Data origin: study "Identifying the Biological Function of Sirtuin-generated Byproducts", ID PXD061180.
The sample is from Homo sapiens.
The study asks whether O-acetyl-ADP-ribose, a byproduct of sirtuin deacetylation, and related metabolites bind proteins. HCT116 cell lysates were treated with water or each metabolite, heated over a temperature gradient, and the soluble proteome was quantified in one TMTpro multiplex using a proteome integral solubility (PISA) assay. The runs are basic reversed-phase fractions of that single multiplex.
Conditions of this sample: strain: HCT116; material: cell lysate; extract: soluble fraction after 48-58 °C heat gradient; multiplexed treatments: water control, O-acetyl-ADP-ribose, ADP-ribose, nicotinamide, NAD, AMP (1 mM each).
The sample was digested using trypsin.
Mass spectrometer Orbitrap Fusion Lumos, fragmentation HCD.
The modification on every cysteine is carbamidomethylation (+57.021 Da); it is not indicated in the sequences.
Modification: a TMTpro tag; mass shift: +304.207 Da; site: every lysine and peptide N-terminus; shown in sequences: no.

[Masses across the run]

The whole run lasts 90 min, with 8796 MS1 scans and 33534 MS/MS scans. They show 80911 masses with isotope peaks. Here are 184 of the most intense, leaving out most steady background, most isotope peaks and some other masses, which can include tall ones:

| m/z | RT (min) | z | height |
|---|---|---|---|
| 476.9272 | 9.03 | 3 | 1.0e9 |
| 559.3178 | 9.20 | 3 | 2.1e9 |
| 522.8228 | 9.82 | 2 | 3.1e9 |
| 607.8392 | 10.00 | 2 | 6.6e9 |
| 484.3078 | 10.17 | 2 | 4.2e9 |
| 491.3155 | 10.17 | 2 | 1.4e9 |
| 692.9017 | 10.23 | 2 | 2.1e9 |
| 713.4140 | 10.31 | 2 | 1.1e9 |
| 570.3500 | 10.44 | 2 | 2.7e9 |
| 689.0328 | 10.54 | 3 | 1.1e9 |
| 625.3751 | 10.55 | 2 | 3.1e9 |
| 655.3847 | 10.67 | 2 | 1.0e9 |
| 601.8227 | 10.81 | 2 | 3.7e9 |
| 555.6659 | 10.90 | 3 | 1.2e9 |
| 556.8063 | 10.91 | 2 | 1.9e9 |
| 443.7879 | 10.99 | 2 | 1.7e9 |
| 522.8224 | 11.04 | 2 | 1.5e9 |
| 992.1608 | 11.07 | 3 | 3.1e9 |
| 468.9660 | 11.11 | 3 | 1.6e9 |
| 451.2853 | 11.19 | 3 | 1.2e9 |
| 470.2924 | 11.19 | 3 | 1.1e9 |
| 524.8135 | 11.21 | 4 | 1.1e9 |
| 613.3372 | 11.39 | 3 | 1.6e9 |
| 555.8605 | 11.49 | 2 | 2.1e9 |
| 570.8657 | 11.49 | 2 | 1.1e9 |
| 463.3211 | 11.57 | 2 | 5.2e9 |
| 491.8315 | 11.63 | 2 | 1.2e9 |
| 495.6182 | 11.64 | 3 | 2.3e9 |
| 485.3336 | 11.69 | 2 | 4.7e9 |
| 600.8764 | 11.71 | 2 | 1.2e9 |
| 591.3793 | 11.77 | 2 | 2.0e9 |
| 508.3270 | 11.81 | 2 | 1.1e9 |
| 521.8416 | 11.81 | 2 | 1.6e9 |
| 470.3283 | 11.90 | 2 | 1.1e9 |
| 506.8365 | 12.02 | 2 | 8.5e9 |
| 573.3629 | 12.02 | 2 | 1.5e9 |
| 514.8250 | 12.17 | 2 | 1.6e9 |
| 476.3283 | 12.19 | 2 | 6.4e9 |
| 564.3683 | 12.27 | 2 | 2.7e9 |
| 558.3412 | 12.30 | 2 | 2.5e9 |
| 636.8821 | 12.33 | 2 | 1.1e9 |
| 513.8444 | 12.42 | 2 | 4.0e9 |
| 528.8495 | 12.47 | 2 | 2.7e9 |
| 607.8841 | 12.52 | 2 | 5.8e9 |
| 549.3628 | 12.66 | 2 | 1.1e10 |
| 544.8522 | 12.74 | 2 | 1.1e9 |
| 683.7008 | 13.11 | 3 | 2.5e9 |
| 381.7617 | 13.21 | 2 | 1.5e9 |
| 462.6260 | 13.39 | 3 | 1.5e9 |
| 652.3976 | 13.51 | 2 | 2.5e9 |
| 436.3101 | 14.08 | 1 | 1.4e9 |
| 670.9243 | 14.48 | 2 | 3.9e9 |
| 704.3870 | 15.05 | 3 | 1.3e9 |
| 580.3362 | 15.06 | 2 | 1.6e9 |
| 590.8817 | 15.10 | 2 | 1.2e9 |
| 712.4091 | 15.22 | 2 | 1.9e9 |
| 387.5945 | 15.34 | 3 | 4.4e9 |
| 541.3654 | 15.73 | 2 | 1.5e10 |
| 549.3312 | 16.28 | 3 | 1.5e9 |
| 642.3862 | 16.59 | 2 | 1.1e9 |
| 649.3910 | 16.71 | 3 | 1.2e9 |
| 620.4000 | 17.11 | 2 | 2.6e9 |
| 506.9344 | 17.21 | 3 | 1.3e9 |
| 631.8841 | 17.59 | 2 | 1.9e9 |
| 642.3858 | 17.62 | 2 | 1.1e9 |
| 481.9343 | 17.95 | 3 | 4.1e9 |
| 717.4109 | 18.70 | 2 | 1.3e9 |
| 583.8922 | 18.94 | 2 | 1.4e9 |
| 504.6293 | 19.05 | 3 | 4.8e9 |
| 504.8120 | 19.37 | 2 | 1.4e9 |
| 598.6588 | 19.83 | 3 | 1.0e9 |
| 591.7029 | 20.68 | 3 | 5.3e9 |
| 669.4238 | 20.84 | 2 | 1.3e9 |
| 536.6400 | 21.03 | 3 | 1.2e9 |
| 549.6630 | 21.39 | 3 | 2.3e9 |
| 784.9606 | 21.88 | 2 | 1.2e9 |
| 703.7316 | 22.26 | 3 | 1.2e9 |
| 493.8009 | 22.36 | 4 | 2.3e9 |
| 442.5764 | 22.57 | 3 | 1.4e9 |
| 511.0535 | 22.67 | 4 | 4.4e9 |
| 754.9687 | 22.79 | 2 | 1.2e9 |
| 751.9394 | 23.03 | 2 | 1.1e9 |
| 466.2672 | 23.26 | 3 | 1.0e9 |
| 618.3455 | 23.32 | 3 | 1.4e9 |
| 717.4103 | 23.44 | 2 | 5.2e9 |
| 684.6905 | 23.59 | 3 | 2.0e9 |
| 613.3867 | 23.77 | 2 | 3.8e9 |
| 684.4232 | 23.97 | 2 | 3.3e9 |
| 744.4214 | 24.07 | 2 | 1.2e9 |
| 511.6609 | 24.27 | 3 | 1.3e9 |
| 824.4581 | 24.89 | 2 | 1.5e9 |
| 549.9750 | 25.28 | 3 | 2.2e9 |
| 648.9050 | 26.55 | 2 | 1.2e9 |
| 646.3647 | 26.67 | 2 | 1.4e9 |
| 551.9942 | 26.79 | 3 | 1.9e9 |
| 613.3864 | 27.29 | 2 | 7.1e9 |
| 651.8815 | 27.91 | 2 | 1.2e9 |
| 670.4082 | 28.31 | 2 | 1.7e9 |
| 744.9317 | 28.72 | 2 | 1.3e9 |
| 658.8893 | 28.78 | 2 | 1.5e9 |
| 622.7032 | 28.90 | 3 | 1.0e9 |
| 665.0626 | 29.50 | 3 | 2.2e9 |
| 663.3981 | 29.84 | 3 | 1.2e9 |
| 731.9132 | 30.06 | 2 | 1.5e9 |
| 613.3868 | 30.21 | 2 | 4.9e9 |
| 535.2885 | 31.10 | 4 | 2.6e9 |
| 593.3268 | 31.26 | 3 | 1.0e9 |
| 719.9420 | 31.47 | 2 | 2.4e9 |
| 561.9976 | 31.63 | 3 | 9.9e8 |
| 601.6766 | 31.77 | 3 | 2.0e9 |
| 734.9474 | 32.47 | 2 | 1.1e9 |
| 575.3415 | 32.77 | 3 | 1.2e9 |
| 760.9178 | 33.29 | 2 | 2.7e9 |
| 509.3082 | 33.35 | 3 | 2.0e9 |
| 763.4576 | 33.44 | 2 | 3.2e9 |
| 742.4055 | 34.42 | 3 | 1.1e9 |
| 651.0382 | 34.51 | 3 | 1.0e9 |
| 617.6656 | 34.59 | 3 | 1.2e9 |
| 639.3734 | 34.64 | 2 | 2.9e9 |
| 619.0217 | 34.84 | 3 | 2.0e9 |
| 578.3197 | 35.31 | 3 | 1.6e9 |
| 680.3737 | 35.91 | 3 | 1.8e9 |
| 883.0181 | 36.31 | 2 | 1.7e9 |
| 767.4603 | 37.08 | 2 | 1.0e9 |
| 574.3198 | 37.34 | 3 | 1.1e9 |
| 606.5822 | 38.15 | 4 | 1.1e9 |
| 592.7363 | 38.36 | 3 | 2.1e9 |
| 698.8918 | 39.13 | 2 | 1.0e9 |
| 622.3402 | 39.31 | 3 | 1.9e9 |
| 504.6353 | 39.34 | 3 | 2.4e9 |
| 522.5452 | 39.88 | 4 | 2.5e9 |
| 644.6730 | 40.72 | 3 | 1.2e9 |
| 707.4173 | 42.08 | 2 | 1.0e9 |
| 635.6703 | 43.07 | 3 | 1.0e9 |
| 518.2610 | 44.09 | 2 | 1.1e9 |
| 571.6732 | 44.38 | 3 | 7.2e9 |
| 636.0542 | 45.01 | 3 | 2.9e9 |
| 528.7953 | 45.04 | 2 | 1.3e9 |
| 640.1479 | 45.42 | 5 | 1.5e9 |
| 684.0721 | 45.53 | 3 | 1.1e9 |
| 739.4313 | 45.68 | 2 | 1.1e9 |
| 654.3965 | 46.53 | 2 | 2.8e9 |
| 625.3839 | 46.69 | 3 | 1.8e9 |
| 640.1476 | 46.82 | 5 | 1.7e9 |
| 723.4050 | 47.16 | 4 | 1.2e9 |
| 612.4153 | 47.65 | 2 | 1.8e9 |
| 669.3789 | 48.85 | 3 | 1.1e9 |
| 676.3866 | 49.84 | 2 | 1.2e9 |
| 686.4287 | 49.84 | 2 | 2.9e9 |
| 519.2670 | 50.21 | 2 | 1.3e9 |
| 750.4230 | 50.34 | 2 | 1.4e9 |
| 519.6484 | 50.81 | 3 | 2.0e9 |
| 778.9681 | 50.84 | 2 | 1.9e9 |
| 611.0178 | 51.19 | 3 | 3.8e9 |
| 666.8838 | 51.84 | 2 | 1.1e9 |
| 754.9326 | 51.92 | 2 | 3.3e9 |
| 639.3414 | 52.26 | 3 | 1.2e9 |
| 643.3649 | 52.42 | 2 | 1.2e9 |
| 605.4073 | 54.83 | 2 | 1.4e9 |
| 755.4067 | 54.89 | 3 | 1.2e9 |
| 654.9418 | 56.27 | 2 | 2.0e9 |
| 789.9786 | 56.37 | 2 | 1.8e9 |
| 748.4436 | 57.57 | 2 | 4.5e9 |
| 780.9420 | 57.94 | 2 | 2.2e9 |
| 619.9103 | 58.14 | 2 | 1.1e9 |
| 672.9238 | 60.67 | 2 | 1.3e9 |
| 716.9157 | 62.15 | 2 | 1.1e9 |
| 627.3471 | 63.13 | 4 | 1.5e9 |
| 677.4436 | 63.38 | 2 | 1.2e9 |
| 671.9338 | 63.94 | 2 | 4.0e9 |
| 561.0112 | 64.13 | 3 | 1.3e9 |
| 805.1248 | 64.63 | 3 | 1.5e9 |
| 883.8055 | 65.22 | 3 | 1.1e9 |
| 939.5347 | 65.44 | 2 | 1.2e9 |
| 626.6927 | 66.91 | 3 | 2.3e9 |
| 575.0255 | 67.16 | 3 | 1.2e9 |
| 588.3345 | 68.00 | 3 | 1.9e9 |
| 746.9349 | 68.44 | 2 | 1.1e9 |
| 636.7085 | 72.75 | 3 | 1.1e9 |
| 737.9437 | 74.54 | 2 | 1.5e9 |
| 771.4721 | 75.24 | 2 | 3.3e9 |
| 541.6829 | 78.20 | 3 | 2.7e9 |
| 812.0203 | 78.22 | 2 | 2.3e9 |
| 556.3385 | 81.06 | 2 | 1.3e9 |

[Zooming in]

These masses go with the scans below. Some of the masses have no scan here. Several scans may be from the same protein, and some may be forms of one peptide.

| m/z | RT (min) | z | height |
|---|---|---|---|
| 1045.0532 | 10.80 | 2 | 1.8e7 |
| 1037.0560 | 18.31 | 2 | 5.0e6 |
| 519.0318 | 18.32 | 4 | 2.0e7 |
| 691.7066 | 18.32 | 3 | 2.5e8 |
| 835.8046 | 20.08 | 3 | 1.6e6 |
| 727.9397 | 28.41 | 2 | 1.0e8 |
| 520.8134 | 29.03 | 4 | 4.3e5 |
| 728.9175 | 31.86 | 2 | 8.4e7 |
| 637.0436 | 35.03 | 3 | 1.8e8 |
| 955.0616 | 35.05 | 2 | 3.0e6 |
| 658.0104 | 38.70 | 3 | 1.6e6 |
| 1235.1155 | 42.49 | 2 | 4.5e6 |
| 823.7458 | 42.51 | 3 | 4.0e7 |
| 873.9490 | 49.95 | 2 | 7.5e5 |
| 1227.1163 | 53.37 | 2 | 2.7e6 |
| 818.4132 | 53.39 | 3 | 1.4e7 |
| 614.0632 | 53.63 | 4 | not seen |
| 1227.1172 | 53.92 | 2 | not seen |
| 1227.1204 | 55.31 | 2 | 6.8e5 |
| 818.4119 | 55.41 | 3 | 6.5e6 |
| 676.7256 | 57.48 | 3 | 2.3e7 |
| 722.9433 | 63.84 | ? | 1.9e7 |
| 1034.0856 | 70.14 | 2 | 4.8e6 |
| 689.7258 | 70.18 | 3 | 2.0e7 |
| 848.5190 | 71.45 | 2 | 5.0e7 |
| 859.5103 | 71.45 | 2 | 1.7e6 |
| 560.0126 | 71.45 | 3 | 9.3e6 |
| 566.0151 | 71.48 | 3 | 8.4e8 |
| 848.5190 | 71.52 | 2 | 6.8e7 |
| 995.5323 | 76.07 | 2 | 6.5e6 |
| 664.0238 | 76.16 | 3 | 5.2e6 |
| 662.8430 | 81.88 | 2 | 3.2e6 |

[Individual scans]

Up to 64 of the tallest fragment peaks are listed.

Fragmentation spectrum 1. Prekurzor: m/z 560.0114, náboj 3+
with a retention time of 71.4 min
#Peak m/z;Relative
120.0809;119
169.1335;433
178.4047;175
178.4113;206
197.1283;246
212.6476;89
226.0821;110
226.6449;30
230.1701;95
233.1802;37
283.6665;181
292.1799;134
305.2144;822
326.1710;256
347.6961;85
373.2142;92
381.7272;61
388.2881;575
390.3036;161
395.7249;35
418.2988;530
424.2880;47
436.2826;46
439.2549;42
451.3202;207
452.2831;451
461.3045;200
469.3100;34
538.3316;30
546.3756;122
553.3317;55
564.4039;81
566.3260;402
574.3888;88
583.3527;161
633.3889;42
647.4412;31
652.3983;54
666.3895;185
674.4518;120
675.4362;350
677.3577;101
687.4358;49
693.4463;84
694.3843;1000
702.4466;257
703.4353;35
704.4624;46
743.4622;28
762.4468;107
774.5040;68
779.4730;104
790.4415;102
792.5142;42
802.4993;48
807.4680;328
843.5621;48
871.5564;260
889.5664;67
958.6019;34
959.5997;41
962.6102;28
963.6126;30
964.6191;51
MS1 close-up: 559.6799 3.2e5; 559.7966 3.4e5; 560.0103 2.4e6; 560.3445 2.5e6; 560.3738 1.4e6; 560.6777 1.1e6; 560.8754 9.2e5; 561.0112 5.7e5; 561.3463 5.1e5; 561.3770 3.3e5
Assignment: not identified

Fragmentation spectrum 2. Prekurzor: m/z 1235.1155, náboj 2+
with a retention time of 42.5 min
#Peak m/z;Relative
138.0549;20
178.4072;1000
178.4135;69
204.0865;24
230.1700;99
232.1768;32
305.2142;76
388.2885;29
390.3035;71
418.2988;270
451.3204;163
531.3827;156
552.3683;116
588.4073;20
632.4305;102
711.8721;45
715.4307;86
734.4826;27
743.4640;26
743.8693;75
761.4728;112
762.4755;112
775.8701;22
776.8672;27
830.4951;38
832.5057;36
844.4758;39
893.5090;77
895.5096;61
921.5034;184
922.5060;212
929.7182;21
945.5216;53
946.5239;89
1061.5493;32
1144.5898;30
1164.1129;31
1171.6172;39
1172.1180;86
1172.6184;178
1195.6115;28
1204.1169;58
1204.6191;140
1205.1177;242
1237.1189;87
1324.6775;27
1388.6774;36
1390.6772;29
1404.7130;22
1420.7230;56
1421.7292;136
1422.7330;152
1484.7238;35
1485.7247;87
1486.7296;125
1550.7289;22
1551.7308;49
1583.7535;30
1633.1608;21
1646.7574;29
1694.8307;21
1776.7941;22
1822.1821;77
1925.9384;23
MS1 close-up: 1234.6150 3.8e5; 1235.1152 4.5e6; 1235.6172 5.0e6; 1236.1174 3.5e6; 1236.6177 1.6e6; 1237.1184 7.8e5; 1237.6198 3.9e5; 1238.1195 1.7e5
Assignment: LLTECPPM(ox)M(ox)DTEYTK (prob. 0.99)
Peak identities:
ion	m/z
y1	451.3204
y2	552.3683
y3	715.4307
y4	844.4758
y5	945.5216
b1	418.2988
b2	531.3827
b3	632.4305
b4	761.4728
b5	921.5034
y10-CH4SO	1484.7238
b4-H2O	743.4640
a1	390.3035
a5	893.5090
whole tag	305.2142
b5 M+1	922.5060

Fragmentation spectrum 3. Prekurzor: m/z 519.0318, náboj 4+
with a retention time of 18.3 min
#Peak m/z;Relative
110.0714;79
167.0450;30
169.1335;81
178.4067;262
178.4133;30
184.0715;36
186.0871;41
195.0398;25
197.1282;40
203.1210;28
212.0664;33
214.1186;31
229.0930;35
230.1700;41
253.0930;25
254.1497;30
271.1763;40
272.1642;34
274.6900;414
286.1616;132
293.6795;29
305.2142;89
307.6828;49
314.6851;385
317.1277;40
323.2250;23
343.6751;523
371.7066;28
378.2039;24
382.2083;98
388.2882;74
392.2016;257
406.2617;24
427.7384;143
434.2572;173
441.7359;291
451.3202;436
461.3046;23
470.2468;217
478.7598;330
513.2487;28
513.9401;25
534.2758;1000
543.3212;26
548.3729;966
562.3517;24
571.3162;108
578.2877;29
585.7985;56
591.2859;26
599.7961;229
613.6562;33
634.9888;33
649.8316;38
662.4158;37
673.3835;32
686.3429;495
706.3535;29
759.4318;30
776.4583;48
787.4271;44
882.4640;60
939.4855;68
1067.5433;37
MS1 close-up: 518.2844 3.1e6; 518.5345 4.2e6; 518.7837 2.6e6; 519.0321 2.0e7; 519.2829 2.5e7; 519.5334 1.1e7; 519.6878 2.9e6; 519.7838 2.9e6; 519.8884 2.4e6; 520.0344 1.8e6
Assignment: EHDPVGQMVNNPK (prob. 0.99)
Peak identities:
ion	m/z
y1	451.3202
y2	548.3729
y2++	274.6900
y3	662.4158
y4	776.4583
b1	434.2572
b2	571.3162
b2++	286.1616
b3	686.3429
b3++	343.6751
b4++	392.2016
b5	882.4640
b5++	441.7359
b6	939.4855
b6++	470.2468
b7	1067.5433
b7++	534.2758
b8++	599.7961
b10++	706.3535
y4-NH3	759.4318
b8-NH3++	591.2859
a1	406.2617
a2	543.3212
int PV-CO	169.1335
int GQ	186.0871
int PV	197.1282
int VN	214.1186
int NN	229.0930
int HD	253.0930
int PVG	254.1497
int GQM	317.1277
int PVGQ	382.2083
int PVGQM	513.2487
imm(H)	110.0714
whole tag	305.2142

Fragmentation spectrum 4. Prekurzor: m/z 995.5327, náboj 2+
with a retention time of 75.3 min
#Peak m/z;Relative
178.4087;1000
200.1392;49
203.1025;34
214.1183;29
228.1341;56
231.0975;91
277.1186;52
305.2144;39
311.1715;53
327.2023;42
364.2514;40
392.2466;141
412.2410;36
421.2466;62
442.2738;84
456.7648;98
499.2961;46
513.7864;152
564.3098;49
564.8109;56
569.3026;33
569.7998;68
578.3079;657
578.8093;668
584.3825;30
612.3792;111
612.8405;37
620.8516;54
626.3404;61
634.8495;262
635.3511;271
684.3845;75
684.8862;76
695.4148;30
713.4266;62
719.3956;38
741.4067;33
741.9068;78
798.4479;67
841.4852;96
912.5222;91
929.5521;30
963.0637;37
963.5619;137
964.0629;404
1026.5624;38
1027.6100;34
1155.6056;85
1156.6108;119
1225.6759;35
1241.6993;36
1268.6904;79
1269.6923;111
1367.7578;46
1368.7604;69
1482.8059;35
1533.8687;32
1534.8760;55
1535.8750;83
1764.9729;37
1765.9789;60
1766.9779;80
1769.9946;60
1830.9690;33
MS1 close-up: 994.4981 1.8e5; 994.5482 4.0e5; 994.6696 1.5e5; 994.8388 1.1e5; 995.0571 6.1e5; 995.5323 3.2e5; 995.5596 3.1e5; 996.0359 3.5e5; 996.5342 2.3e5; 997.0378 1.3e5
Assignment: HGITQANELVNLTEF (prob. 0.99)
Peak identities:
ion	m/z
b1	442.2738
b2	499.2961
b3	612.3792
b4	713.4266
b5	841.4852
b6	912.5222
b7	1026.5624
b7++	513.7864
b8	1155.6056
b8++	578.3079
b9	1268.6904
b9++	634.8495
b10	1367.7578
b10++	684.3845
b11++	741.4067
y2-H2O	277.1186
b4-H2O	695.4148
b8-H2O++	569.3026
b8-NH3++	569.7998
b9-NH3++	626.3404
a3	584.3825
int LVN	327.2023
whole tag	305.2144
b8++ M+1	578.8093
b9++ M+1	635.3511
b10++ M+1	684.8862
b8 M+1	1156.6108
b9 M+1	1269.6923
b10 M+1	1368.7604

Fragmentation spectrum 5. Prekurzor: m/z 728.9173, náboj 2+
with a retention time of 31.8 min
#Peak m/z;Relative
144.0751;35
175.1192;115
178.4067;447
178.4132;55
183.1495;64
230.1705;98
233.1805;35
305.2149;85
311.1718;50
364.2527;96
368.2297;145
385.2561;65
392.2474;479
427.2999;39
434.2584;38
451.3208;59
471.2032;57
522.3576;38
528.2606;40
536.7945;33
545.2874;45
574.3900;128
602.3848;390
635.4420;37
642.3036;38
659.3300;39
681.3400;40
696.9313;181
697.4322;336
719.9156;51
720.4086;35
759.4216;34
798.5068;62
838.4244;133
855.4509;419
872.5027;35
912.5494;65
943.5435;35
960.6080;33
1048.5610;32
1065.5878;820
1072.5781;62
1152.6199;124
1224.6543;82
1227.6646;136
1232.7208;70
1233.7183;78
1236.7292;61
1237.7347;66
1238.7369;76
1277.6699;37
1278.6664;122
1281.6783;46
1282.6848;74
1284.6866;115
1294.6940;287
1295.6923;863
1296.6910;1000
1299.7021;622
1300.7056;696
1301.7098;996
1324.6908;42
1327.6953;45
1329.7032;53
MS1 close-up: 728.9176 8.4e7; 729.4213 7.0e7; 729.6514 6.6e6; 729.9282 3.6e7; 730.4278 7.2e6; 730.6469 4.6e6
Assignment: SPIPVNCPIR (prob. 0.99)
Peak identities:
ion	m/z
y1	175.1192
y3	385.2561
y4	545.2874
y5	659.3300
y7	855.4509
y9	1065.5878
b1	392.2474
b3	602.3848
b5	798.5068
b6	912.5494
b7	1072.5781
y3-NH3	368.2297
y4-NH3	528.2606
y5-NH3	642.3036
y7-NH3	838.4244
y9-NH3	1048.5610
a1	364.2527
a3	574.3900
p-H2O++	719.9156
p-NH3++	720.4086
int PVN	311.1718
int PVNC	471.2032
int PIPVNC	681.3400
whole tag	305.2149

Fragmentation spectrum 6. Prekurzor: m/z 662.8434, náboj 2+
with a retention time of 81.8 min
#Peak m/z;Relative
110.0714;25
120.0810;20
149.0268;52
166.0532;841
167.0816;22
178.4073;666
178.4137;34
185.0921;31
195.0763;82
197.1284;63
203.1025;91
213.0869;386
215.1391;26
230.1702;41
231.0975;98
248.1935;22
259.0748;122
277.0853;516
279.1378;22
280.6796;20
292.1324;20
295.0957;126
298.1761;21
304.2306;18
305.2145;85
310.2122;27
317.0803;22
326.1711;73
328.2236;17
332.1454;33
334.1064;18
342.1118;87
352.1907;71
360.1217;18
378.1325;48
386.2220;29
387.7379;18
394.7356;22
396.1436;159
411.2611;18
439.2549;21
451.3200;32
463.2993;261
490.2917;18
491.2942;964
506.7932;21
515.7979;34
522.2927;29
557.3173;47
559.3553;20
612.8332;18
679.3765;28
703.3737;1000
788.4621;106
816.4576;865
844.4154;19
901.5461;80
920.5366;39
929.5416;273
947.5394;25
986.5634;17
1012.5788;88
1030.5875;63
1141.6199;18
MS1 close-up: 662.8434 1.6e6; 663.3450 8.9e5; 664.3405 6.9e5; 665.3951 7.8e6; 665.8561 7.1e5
Assignment: WPDLLTEM(ox) (prob. 0.99)
Peak identities:
ion	m/z
y1	166.0532
y2	295.0957
y3	396.1436
b1	491.2942
b3	703.3737
b4	816.4576
b5	929.5416
b6	1030.5875
y2-CH4SO	231.0975
y2-H2O	277.0853
y3-CH4SO	332.1454
y3-H2O	378.1325
b6-H2O	1012.5788
b7-H2O	1141.6199
a1	463.2993
a4	788.4621
a5	901.5461
int PD-CO	185.0921
int LT-H2O	197.1284
int PD	213.0869
int LT	215.1391
int LLT-H2O	310.2122
int PDL	326.1711
int LLT	328.2236
int PDLL	439.2549
whole tag	305.2145

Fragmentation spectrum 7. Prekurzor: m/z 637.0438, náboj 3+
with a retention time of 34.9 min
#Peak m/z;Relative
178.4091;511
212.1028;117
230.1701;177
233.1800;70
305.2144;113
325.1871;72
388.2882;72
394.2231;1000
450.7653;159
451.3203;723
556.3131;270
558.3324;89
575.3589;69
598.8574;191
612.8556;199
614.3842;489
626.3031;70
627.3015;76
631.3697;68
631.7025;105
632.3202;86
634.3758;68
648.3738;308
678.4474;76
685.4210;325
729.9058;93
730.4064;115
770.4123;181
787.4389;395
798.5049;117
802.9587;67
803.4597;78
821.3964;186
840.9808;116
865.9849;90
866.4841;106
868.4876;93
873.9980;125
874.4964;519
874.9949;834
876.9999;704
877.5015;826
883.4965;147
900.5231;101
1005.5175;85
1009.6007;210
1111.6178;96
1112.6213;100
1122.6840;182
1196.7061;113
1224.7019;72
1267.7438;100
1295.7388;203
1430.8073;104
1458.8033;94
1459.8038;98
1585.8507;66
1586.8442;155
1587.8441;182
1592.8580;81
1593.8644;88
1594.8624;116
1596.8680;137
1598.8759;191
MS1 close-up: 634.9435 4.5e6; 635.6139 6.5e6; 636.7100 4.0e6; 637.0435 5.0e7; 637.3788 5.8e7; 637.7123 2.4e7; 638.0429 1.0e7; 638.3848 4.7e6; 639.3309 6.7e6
Assignment: NRPDLPNLAYK (prob. 0.99)
Peak identities:
ion	m/z
y1	451.3203
y2	614.3842
y3	685.4210
y4	798.5049
y6	1009.6007
y7	1122.6840
b2	575.3589
b4	787.4389
b4++	394.2231
b5	900.5231
b5++	450.7653
b7	1111.6178
b7++	556.3131
b8	1224.7019
b8++	612.8556
b9	1295.7388
b9++	648.3738
b10	1458.8033
b10++	729.9058
b2-NH3	558.3324
b4-NH3	770.4123
b5-NH3	883.4965
a8	1196.7061
a9	1267.7438
a10	1430.8073
p-NH3+++	631.3697
int PN	212.1028
int LPN	325.1871
whole tag	305.2144
p-NH3+++ M+1	631.7025
b10++ M+1	730.4064
b7 M+1	1112.6213
b10 M+1	1459.8038

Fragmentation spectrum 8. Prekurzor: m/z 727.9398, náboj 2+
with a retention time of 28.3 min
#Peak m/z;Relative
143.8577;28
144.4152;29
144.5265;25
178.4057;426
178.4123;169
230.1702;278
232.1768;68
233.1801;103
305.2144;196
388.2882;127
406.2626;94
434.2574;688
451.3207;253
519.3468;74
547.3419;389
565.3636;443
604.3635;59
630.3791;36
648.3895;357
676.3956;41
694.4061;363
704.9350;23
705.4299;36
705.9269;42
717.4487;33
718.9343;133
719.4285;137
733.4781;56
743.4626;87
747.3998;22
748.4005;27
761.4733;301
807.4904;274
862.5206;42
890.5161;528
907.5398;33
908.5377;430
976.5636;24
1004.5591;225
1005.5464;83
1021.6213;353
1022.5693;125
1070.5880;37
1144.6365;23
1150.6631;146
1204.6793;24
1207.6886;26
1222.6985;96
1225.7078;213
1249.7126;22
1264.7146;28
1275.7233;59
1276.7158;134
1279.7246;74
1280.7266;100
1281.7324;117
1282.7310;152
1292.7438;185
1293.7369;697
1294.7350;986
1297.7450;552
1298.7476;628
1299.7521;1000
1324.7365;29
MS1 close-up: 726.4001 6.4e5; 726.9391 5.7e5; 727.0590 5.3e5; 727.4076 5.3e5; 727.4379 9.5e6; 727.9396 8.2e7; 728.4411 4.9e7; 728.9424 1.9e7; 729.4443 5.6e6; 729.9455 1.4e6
Assignment: EITLENK (prob. 0.99)
Peak identities:
ion	m/z
y1	451.3207
y2	565.3636
y3	694.4061
y4	807.4904
y5	908.5377
y6	1021.6213
b1	434.2574
b2	547.3419
b3	648.3895
b4	761.4733
b5	890.5161
b6	1004.5591
y3-H2O	676.3956
b3-H2O	630.3791
b4-H2O	743.4626
a1	406.2626
a2	519.3468
a4	733.4781
a5	862.5206
a6	976.5636
p-H2O++	718.9343
p-NH3++	719.4285
whole tag	305.2144

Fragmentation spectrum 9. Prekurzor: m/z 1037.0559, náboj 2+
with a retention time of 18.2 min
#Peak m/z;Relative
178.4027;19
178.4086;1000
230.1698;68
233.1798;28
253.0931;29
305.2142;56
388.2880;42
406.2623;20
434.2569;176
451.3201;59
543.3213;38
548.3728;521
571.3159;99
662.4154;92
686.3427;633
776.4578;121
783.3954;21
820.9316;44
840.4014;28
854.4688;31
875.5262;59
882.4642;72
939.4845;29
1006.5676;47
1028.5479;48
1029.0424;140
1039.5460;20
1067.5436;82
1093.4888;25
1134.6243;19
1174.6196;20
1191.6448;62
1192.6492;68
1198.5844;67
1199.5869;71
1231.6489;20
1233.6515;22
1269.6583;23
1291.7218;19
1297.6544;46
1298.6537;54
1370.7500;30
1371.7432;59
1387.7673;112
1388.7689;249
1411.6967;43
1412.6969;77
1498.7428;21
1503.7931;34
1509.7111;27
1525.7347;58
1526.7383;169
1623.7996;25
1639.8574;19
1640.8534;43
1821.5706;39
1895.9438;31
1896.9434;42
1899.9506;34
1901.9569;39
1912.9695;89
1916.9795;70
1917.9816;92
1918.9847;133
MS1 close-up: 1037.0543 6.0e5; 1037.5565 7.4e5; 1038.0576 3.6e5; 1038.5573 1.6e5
Same neutral mass as scan 3, in a different charge state and at about the same time. Recurring here: scan 3's b3, b5, b6, b7, y1, y2, y3 and y4.
Assignment: EHDPVGQMVNNPK (prob. 0.99)
Peak identities:
ion	m/z
y1	451.3201
y2	548.3728
y3	662.4154
y4	776.4578
y5	875.5262
y6	1006.5676
y7	1134.6243
y8	1191.6448
y10	1387.7673
y12	1639.8574
b1	434.2569
b2	571.3159
b3	686.3427
b4	783.3954
b5	882.4642
b6	939.4845
b7	1067.5436
b8	1198.5844
b9	1297.6544
b10	1411.6967
b11	1525.7347
y8-NH3	1174.6196
y10-NH3	1370.7500
a1	406.2623
a2	543.3213
a5	854.4688
a7	1039.5460
a9	1269.6583
p-NH3++	1028.5479
int HD	253.0931
whole tag	305.2142
y8 M+1	1192.6492
b8 M+1	1199.5869
b9 M+1	1298.6537

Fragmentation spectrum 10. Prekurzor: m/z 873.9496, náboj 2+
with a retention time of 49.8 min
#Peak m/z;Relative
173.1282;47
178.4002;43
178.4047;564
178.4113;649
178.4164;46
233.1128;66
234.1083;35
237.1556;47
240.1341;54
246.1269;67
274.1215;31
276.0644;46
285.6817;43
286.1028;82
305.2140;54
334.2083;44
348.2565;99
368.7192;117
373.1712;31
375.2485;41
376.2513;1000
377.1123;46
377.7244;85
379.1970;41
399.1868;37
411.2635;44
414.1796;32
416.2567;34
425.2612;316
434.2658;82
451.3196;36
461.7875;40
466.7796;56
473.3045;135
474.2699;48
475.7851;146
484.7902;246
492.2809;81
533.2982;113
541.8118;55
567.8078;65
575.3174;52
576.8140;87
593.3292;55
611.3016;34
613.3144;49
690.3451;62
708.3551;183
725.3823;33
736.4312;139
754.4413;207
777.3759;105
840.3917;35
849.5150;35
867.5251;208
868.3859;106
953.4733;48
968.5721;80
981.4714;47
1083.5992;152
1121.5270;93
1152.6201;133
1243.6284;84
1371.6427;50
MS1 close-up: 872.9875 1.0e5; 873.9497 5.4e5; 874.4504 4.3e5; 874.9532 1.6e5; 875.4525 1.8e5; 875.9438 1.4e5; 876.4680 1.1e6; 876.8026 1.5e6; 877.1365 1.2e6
Assignment: APPPSLTDCIGTVD (prob. 0.99)
Peak identities:
ion	m/z
y2	233.1128
y13	1371.6427
b1	376.2513
b2	473.3045
b5	754.4413
b6	867.5251
b7	968.5721
b8	1083.5992
b9	1243.6284
y4-H2O	373.1712
b5-H2O	736.4312
b6-H2O	849.5150
a1	348.2565
int TDC	377.1123
int PPPS	379.1970
int PPPSL	492.2809
int PPPSLT	593.3292
int PPSLTD	611.3016
whole tag	305.2140

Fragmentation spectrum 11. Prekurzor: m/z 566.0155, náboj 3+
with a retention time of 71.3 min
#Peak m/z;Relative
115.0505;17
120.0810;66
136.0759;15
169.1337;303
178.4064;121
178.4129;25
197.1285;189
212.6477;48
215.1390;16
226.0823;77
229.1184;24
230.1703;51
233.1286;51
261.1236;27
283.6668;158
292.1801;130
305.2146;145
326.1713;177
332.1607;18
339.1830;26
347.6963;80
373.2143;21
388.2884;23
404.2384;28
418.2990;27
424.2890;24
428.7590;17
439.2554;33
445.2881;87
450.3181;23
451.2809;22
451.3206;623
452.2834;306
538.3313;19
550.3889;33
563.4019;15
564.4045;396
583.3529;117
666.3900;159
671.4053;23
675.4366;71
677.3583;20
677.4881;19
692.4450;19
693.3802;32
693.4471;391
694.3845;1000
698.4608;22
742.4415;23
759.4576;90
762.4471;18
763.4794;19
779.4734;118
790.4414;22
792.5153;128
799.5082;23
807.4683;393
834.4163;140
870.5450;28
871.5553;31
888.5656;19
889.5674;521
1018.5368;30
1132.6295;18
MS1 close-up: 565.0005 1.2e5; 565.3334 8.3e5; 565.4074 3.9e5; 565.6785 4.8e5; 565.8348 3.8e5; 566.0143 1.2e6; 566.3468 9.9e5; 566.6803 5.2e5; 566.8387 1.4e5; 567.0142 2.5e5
Assignment: FNQLPVELK (prob. 0.99)
Peak identities:
ion	m/z
y1	451.3206
y2	564.4045
y3	693.4471
y4	792.5153
y5	889.5674
y5++	445.2881
b1	452.2834
b3	694.3845
b4	807.4683
b7	1132.6295
y3-H2O	675.4366
y5-H2O	871.5553
b3-NH3	677.3583
b4-NH3	790.4414
a1	424.2890
a2	538.3313
a3	666.3900
a4	779.4734
int PV-CO	169.1337
int PV	197.1285
int VE	229.1184
int PVE	326.1713
int LPVE	439.2554
imm(F)	120.0810
whole tag	305.2146

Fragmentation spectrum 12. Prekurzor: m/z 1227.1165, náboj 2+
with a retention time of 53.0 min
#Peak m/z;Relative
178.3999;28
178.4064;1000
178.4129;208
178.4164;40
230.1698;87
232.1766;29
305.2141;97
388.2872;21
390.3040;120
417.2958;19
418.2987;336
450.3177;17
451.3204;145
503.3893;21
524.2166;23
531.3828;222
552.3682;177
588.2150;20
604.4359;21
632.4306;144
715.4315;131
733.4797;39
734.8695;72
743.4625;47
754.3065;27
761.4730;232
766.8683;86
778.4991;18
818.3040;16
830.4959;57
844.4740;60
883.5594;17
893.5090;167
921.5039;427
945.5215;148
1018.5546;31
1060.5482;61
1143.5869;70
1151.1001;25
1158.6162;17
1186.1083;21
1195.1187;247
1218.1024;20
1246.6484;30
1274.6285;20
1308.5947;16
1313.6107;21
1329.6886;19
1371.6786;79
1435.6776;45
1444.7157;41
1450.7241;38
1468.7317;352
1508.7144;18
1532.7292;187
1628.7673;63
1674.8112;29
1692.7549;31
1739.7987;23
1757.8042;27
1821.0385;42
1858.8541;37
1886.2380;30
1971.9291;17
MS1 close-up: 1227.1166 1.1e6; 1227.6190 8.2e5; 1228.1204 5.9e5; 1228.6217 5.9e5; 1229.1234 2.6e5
Against scan 2, the neutral mass is about 16.00 Da lighter. Shared peaks include scan 2's b3, b4, b5, y1, y2, y3, y4 and y5.
Assignment: LLTECPPMM(ox)DTEYTK (prob. 0.90) / LLTECPPM(ox)MDTEYTK (prob. 0.05)
Positional isomers that this scan does not fully resolve.
Peak identities for the leading candidate:
ion	m/z
y1	451.3204
y2	552.3682
y3	715.4315
y4	844.4740
y5	945.5215
y6	1060.5482
y9	1435.6776
y10	1532.7292
y10++	766.8683
y11	1692.7549
b1	418.2987
b2	531.3828
b3	632.4306
b4	761.4730
b5	921.5039
b6	1018.5546
b8	1246.6484
b10	1508.7144
y7-CH4SO	1143.5869
y8-CH4SO	1274.6285
y9-CH4SO	1371.6786
y10-CH4SO	1468.7317
y10-CH4SO++	734.8695
y11-CH4SO	1628.7673
y12-CH4SO	1757.8042
y13-CH4SO	1858.8541
y14-CH4SO	1971.9291
b4-H2O	743.4625
b9-CH4SO	1329.6886
b10-CH4SO	1444.7157
b12-CH4SO	1674.8112
a1	390.3040
a2	503.3893
a3	604.4359
a4	733.4797
a5	893.5090
p-CH4SO++	1195.1187
p-H2O++	1218.1024
int PPMM(ox)D	588.2150
whole tag	305.2141

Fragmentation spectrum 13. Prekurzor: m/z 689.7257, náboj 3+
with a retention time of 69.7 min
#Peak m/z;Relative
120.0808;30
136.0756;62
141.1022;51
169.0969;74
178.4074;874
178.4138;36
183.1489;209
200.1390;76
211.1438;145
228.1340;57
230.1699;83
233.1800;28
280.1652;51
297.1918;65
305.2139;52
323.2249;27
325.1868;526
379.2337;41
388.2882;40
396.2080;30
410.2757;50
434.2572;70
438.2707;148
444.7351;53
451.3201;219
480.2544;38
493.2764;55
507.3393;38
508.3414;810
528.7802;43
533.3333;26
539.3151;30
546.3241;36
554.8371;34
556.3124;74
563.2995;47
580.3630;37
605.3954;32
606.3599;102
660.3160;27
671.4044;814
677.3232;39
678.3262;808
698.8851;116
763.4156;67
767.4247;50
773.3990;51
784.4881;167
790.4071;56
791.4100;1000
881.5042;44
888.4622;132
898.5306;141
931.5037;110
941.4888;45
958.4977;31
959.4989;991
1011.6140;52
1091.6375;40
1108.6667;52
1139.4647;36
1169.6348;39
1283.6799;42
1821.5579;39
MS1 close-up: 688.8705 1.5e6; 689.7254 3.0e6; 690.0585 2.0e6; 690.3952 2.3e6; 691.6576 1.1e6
Assignment: EEDIPAPLNLYGK (prob. 0.99)
Peak identities:
ion	m/z
y1	451.3201
y2	508.3414
y3	671.4044
y4	784.4881
y5	898.5306
y6	1011.6140
y7	1108.6667
y7++	554.8371
b1	434.2572
b2	563.2995
b3	678.3262
b4	791.4100
b5	888.4622
b6	959.4989
b8	1169.6348
b9	1283.6799
y5-NH3	881.5042
y7-NH3	1091.6375
y7-NH3++	546.3241
b3-H2O	660.3160
b4-H2O	773.3990
b6-H2O	941.4888
a4	763.4156
a6	931.5037
int PA-CO	141.1022
int PA	169.0969
int IP-CO	183.1489
int LN-CO	200.1390
int IP	211.1438
int LN	228.1340
int PLN	325.1868
int IPAP	379.2337
int PLNL	438.2707
int PAPLN	493.2764
int PAPLNL	606.3599
imm(Y)	136.0756
whole tag	305.2139

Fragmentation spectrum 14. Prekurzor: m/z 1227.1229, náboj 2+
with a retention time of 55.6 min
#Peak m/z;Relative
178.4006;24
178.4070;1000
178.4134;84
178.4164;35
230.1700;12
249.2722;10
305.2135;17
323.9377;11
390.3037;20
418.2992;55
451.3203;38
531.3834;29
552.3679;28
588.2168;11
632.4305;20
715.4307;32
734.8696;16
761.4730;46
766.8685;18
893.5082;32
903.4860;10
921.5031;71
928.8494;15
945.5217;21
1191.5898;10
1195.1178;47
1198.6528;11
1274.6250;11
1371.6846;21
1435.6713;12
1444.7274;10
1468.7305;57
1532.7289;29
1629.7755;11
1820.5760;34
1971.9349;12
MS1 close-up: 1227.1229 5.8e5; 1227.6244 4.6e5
The same precursor as scan 12, but 3 min later. A modification may sit on another residue here, which would move the fragments between the two sites. Recurring here: that scan's b5, y1, y2, y3, y5, y9, y10 and y10++.
Assignment: LLTECPPM(ox)MDTEYTK (prob. 0.95) / LLTECPPMM(ox)DTEYTK (prob. 0.05)
Positional isomers that this scan does not fully resolve.
Peak identities for the leading candidate:
ion	m/z
y1	451.3203
y2	552.3679
y3	715.4307
y5	945.5217
y7	1191.5898
y9	1435.6713
y10	1532.7289
y10++	766.8685
b1	418.2992
b2	531.3834
b3	632.4305
b4	761.4730
b5	921.5031
y8-CH4SO	1274.6250
y9-CH4SO	1371.6846
y10-CH4SO	1468.7305
y10-CH4SO++	734.8696
y14-CH4SO	1971.9349
b5-H2O	903.4860
b8-CH4SO	1198.6528
a1	390.3037
a5	893.5082
p-CH4SO++	1195.1178
int PPM(ox)MD	588.2168
whole tag	305.2135

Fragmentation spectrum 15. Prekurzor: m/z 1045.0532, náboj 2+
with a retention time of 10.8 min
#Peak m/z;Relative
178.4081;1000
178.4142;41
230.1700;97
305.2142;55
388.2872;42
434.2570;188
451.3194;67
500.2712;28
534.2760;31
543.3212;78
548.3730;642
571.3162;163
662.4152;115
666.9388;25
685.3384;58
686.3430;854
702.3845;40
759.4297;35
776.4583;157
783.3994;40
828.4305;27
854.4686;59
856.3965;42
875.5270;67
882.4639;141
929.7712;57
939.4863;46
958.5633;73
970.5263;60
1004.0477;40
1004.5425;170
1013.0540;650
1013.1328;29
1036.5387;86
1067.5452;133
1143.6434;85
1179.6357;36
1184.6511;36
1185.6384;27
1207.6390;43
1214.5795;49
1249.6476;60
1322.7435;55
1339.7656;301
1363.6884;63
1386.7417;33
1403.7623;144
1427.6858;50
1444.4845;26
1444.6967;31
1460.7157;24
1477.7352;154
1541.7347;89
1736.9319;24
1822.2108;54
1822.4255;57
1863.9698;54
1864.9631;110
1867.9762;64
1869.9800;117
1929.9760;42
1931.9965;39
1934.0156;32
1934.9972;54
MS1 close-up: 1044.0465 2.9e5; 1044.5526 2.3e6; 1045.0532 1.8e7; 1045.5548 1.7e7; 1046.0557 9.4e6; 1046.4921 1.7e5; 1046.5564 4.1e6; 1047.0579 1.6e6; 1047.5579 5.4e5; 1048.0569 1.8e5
Against scan 3, this peptide measures about 15.99 Da heavier. Shared peaks include scan 3's b5, b6, b7, b7++, y1, y2, y3 and y4.
Assignment: EHDPVGQM(ox)VNNPK (prob. 0.99)
Peak identities:
ion	m/z
y1	451.3194
y2	548.3730
y3	662.4152
y4	776.4583
y5	875.5270
y8	1207.6390
y10	1403.7623
y10++	702.3845
y12++	828.4305
b1	434.2570
b2	571.3162
b3	686.3430
b4	783.3994
b5	882.4639
b6	939.4863
b7	1067.5452
b7++	534.2760
b8	1214.5795
b10	1427.6858
b11	1541.7347
y4-NH3	759.4297
y6-CH4SO	958.5633
y8-CH4SO	1143.6434
y10-CH4SO	1339.7656
y10-NH3	1386.7417
b9-CH4SO	1249.6476
b10-CH4SO	1363.6884
b11-CH4SO	1477.7352
a2	543.3212
a5	854.4686
p-CH4SO++	1013.0540
p-NH3++	1036.5387
whole tag	305.2142

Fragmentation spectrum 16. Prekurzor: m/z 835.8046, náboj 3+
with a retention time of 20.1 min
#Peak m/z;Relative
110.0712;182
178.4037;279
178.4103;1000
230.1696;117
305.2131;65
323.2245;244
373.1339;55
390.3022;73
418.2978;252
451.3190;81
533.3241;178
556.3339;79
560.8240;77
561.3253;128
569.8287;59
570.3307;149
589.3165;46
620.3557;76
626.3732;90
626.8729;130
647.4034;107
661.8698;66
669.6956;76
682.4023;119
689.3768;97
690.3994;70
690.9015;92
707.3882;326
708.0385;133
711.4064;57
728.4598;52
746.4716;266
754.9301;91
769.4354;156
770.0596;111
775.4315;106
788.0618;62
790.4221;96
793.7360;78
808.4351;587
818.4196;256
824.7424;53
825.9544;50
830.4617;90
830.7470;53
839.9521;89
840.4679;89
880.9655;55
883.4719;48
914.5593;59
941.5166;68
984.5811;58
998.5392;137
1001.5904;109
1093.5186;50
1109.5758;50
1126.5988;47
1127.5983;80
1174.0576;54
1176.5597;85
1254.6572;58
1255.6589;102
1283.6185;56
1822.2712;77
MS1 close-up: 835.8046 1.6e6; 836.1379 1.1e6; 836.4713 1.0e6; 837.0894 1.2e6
Assignment: IQTVPASHLQQGTASGSSK (prob. 0.99)
Peak identities:
ion	m/z
y1	451.3190
y4	682.4023
y5	769.4354
y6	840.4679
y7	941.5166
y8	998.5392
y9	1126.5988
y10	1254.6572
b1	418.2978
b3	647.4034
b4	746.4716
b6	914.5593
b7	1001.5904
b8++	569.8287
b9++	626.3732
b10++	690.3994
y9-NH3	1109.5758
b4-H2O	728.4598
b8-H2O++	560.8240
a1	390.3022
imm(H)	110.0712
whole tag	305.2131
b9++ M+1	626.8729
b10++ M+1	690.9015

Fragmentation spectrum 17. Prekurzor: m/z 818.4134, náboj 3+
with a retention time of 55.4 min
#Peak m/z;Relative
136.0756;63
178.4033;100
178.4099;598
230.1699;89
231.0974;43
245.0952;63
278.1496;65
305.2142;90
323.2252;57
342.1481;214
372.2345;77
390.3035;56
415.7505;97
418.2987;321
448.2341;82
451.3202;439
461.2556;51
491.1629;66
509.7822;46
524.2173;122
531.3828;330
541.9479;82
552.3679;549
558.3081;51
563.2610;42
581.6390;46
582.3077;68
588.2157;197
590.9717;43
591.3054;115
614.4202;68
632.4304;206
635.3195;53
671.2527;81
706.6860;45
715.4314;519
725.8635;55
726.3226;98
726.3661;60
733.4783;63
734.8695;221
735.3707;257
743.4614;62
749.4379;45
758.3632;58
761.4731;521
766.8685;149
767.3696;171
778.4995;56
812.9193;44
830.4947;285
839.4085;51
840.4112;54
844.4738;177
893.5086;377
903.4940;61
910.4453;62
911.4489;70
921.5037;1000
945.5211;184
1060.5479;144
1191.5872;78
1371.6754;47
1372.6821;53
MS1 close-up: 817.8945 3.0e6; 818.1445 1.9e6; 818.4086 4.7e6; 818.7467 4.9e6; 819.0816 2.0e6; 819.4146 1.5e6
Same neutral mass as scan 12, at another charge, but 2 min later. A modification may sit on another residue here, which would move the fragments between the two sites. Recurring here: that scan's b5, y1, y2, y3, y4, y5, y6 and y10++.
Assignment: LLTECPPM(ox)MDTEYTK (prob. 0.90) / LLTECPPMM(ox)DTEYTK (prob. 0.10)
Positional isomers that this scan does not fully resolve.
Peak identities for the leading candidate:
ion	m/z
y1	451.3202
y2	552.3679
y3	715.4314
y4	844.4738
y5	945.5211
y6	1060.5479
y7	1191.5872
y10++	766.8685
b1	418.2987
b2	531.3828
b3	632.4304
b4	761.4731
b5	921.5037
y9-CH4SO	1371.6754
y10-CH4SO++	734.8695
b3-H2O	614.4202
b4-H2O	743.4614
b5-H2O	903.4940
a1	390.3035
a4	733.4783
a5	893.5086
int TE	231.0974
int PM(ox)	245.0952
int PPM(ox)	342.1481
int PM(ox)MD	491.1629
int PPM(ox)MD	588.2157
imm(Y)	136.0756
whole tag	305.2142
y10-CH4SO++ M+1	735.3707
y10++ M+1	767.3696
y9-CH4SO M+1	1372.6821

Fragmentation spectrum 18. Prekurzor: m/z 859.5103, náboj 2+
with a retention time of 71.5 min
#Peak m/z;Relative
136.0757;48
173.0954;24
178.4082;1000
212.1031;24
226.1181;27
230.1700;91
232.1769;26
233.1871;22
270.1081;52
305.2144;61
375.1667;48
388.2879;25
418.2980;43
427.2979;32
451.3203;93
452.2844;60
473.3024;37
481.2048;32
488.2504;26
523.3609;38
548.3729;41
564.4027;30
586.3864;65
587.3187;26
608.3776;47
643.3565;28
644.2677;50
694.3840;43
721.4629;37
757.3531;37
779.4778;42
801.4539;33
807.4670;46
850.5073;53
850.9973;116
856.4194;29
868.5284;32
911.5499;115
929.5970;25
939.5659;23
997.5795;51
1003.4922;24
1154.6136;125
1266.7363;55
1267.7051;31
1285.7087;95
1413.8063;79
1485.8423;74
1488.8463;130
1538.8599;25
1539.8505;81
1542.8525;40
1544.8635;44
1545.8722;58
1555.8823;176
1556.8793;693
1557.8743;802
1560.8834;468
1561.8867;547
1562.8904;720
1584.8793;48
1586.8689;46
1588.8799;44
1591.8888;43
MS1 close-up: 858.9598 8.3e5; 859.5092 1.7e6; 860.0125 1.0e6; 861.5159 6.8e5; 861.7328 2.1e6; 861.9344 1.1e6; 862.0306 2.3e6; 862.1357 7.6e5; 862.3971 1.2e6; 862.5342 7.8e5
Assignment: FNQLPVELK + a sodium ion in place of a proton (+21.982 Da) (site open) (prob. 0.40)
Peak identities:
ion	m/z
y1	451.3203
y2	564.4027
y5	911.5499
y8	1266.7363
b1	452.2844
b3	694.3840
b4	807.4670
b7	1154.6136
b8	1267.7051
a4	779.4778
p-H2O++	850.5073
p-NH3++	850.9973
whole tag	305.2144

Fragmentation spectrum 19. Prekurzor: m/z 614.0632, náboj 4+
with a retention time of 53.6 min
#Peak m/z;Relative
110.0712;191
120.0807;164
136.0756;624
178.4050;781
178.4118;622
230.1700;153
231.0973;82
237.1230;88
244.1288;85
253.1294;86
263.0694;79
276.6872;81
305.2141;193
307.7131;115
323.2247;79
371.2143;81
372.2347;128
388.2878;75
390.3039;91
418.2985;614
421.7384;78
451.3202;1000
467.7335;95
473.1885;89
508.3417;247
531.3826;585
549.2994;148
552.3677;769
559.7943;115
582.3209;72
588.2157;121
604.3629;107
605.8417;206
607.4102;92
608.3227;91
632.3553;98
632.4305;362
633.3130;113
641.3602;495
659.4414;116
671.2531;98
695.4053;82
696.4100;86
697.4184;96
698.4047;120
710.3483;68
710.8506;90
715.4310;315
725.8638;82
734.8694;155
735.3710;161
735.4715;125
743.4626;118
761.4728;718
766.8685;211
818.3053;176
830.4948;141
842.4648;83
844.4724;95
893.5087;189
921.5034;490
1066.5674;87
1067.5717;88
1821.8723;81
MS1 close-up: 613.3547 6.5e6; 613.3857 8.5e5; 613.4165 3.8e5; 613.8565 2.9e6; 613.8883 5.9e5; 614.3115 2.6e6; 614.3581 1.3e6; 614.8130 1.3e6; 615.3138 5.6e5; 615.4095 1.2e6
Assignment: LLTECPPM(ox)MDTEYTK (prob. 0.50) / LLTECPPMM(ox)DTEYTK (prob. 0.50)
Positional isomers that this scan does not fully resolve.
Peak identities for the leading candidate:
ion	m/z
y1	451.3202
y2	552.3677
y2++	276.6872
y3	715.4310
y4	844.4724
y10++	766.8685
b1	418.2985
b2	531.3826
b3	632.4305
b4	761.4728
b5	921.5034
y3-H2O	697.4184
y3-NH3	698.4047
y10-CH4SO++	734.8694
b4-H2O	743.4626
a1	390.3039
a5	893.5087
int TE	231.0973
int PPM(ox)M	473.1885
int PPM(ox)MD	588.2157
imm(Y)	136.0756
whole tag	305.2141
y10-CH4SO++ M+1	735.3710

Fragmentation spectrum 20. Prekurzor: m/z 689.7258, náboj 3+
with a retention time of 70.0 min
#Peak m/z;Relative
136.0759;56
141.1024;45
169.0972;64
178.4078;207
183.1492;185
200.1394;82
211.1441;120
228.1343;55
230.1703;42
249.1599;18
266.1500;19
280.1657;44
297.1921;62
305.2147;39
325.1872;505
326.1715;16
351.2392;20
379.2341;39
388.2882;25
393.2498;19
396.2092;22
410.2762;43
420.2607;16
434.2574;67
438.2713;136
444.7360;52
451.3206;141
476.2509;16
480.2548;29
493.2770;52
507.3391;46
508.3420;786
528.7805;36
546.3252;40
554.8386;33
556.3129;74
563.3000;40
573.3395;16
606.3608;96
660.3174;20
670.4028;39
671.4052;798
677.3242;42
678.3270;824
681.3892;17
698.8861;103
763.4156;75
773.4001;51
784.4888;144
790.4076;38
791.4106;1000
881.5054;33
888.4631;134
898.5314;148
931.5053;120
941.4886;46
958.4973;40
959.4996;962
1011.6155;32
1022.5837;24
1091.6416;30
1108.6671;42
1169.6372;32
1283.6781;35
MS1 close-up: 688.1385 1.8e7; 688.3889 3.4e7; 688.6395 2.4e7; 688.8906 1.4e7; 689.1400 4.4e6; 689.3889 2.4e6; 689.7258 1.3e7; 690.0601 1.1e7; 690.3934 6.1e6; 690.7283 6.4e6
Same precursor as scan 13 and at about the same time. The peaks in common include that scan's y1, y2, y3, y4, y5, y6, y7 and y7++.
Assignment: EEDIPAPLNLYGK (prob. 0.99)
Peak identities:
ion	m/z
y1	451.3206
y2	508.3420
y3	671.4052
y4	784.4888
y5	898.5314
y6	1011.6155
y7	1108.6671
y7++	554.8386
b1	434.2574
b2	563.3000
b3	678.3270
b4	791.4106
b5	888.4631
b6	959.4996
b8	1169.6372
b9	1283.6781
y5-NH3	881.5054
y7-NH3	1091.6416
y7-NH3++	546.3252
b3-H2O	660.3174
b4-H2O	773.4001
b6-H2O	941.4886
a4	763.4156
a6	931.5053
int PA-CO	141.1024
int PA	169.0972
int IP-CO	183.1492
int LN-CO	200.1394
int IP	211.1441
int LN	228.1343
int PAP	266.1500
int PLN	325.1872
int DIP	326.1715
int IPAP	379.2341
int PLNL	438.2713
int PAPLN	493.2770
int PAPLNL	606.3608
imm(Y)	136.0759
whole tag	305.2147

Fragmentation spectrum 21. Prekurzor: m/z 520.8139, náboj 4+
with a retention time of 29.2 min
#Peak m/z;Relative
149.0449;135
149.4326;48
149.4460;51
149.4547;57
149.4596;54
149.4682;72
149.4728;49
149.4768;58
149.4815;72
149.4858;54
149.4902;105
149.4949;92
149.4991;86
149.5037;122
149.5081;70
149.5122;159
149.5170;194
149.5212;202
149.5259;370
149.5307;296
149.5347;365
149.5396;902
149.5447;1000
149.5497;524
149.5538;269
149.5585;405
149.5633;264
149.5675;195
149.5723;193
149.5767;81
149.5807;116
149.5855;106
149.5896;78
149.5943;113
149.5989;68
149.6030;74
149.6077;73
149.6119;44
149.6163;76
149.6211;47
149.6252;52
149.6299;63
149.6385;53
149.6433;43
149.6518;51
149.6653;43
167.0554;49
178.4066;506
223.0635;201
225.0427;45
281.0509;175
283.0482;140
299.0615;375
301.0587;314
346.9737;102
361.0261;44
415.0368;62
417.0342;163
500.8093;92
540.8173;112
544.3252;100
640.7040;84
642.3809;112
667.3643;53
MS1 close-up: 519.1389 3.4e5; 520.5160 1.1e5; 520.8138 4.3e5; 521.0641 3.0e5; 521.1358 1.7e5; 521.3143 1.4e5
Assignment: LRPITDSPVLGAQRPR (prob. 0.30)
Peak identities:
ion	m/z
y10++	540.8173
b6++	500.8093
b7++	544.3252
b9++	642.3809
y6-NH3	667.3643

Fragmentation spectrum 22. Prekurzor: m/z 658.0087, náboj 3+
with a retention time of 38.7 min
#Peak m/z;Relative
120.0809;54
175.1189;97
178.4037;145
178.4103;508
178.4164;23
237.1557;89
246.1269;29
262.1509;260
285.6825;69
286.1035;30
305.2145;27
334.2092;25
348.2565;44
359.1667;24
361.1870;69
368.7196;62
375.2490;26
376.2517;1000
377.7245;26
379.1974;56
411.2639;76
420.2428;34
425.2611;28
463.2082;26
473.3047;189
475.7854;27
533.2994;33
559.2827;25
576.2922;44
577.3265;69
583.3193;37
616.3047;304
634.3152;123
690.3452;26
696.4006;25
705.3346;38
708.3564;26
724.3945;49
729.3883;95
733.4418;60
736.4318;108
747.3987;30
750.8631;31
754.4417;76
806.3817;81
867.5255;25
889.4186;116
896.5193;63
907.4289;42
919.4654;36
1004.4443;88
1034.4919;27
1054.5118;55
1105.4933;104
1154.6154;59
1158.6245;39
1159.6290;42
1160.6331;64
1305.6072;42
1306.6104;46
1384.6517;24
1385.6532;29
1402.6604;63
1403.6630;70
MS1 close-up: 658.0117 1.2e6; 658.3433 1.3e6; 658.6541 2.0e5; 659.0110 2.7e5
Assignment: unidentified

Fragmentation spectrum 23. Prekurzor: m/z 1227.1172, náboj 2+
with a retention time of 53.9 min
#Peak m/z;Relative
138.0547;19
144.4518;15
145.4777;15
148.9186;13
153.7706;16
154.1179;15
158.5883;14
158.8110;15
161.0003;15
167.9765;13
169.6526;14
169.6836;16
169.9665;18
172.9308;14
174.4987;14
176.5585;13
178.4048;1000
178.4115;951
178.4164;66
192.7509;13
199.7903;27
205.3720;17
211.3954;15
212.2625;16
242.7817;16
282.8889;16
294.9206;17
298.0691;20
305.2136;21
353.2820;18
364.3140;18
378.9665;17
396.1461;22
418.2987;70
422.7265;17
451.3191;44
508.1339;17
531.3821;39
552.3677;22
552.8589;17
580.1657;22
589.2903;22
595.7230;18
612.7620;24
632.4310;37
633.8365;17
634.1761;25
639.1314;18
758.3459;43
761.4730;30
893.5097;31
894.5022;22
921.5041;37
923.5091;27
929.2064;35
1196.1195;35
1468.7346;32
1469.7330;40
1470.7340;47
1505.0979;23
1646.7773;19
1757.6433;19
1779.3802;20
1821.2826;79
Same precursor as scan 12. The peaks in common include that scan's b1, b2, b3, b4, b5, y1 and y2.
Assignment: LLTECPPMM(ox)DTEYTK (prob. 0.50) / LLTECPPM(ox)MDTEYTK (prob. 0.40)
Positional isomers that this scan does not fully resolve.
Peak identities for the leading candidate:
ion	m/z
y1	451.3191
y2	552.3677
b1	418.2987
b2	531.3821
b3	632.4310
b4	761.4730
b5	921.5041
y10-CH4SO	1468.7346
a5	893.5097
whole tag	305.2136
y10-CH4SO M+1	1469.7330
y10-CH4SO M+2	1470.7340

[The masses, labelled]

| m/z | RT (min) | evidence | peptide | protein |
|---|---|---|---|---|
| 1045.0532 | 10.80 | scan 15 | EHDPVGQM(ox)VNNPK | CSE1L |
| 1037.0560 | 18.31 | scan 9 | EHDPVGQMVNNPK | CSE1L |
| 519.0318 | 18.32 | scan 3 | EHDPVGQMVNNPK | CSE1L |
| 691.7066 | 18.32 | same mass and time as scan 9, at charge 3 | EHDPVGQMVNNPK | CSE1L |
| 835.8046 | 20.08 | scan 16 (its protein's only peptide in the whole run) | IQTVPASHLQQGTASGSSK | NFRKB (rests on one peptide) |
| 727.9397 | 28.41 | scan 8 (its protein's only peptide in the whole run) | EITLENK | ATG3 (rests on one peptide) |
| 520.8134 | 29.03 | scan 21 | LRPITDSPVLGAQRPR (only a guess) | MAT2B, if the peptide is right |
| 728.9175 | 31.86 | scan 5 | SPIPVNCPIR | ABHD10 |
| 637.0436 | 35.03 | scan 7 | NRPDLPNLAYK | ABHD10 |
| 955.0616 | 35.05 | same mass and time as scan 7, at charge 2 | NRPDLPNLAYK | ABHD10 |
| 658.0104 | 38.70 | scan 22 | no label | - |
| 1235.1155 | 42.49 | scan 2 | LLTECPPM(ox)M(ox)DTEYTK | CSE1L |
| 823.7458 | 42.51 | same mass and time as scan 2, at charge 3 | LLTECPPM(ox)M(ox)DTEYTK | CSE1L |
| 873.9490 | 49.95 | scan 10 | APPPSLTDCIGTVD | CHMP5 |
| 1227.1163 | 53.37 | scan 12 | LLTECPPMM(ox)DTEYTK (site uncertain) | CSE1L |
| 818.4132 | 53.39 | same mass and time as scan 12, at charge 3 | LLTECPPMM(ox)DTEYTK (site uncertain) | CSE1L |
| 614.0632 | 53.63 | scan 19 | LLTECPPM(ox)MDTEYTK (site uncertain) | CSE1L |
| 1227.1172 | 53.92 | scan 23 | LLTECPPMM(ox)DTEYTK (site uncertain) | CSE1L |
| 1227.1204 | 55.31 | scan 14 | LLTECPPM(ox)MDTEYTK (site uncertain) | CSE1L |
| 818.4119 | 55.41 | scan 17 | LLTECPPM(ox)MDTEYTK (site uncertain) | CSE1L |
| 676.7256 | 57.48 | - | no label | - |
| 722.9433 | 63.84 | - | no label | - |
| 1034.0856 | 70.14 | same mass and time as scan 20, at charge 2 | EEDIPAPLNLYGK | MAT2B |
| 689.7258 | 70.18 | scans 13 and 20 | EEDIPAPLNLYGK | MAT2B |
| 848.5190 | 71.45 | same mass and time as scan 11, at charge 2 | FNQLPVELK | ABHD10 |
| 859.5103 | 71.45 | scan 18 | FNQLPVELK plus a sodium ion in place of a proton (+21.982 Da), site not determined (only a guess) | ABHD10, if the peptide is right |
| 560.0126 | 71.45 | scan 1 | no label | - |
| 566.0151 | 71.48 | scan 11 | FNQLPVELK | ABHD10 |
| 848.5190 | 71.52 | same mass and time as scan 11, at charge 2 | FNQLPVELK | ABHD10 |
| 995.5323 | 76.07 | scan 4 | HGITQANELVNLTEF | CSE1L |
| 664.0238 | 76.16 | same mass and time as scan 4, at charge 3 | HGITQANELVNLTEF | CSE1L |
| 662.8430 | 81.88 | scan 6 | WPDLLTEM(ox) | CSE1L |

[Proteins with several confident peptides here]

- Scans 2, 3, 4, 6, 9, 12, 14, 15, 17, 19 and 23: 4 peptides of Exportin-2 (CSE1L, P55060). These scans cover residues 127-134, 446-460, 849-863 and 913-925 of its 971 residues.
- Scans 5, 7 and 11: 3 peptides of Palmitoyl-protein thioesterase ABHD10, mitochondrial (ABHD10, Q9NUJ1). These scans cover residues 59-69, 186-194 and 233-242 of its 306 residues. Scan 18 may belong here too.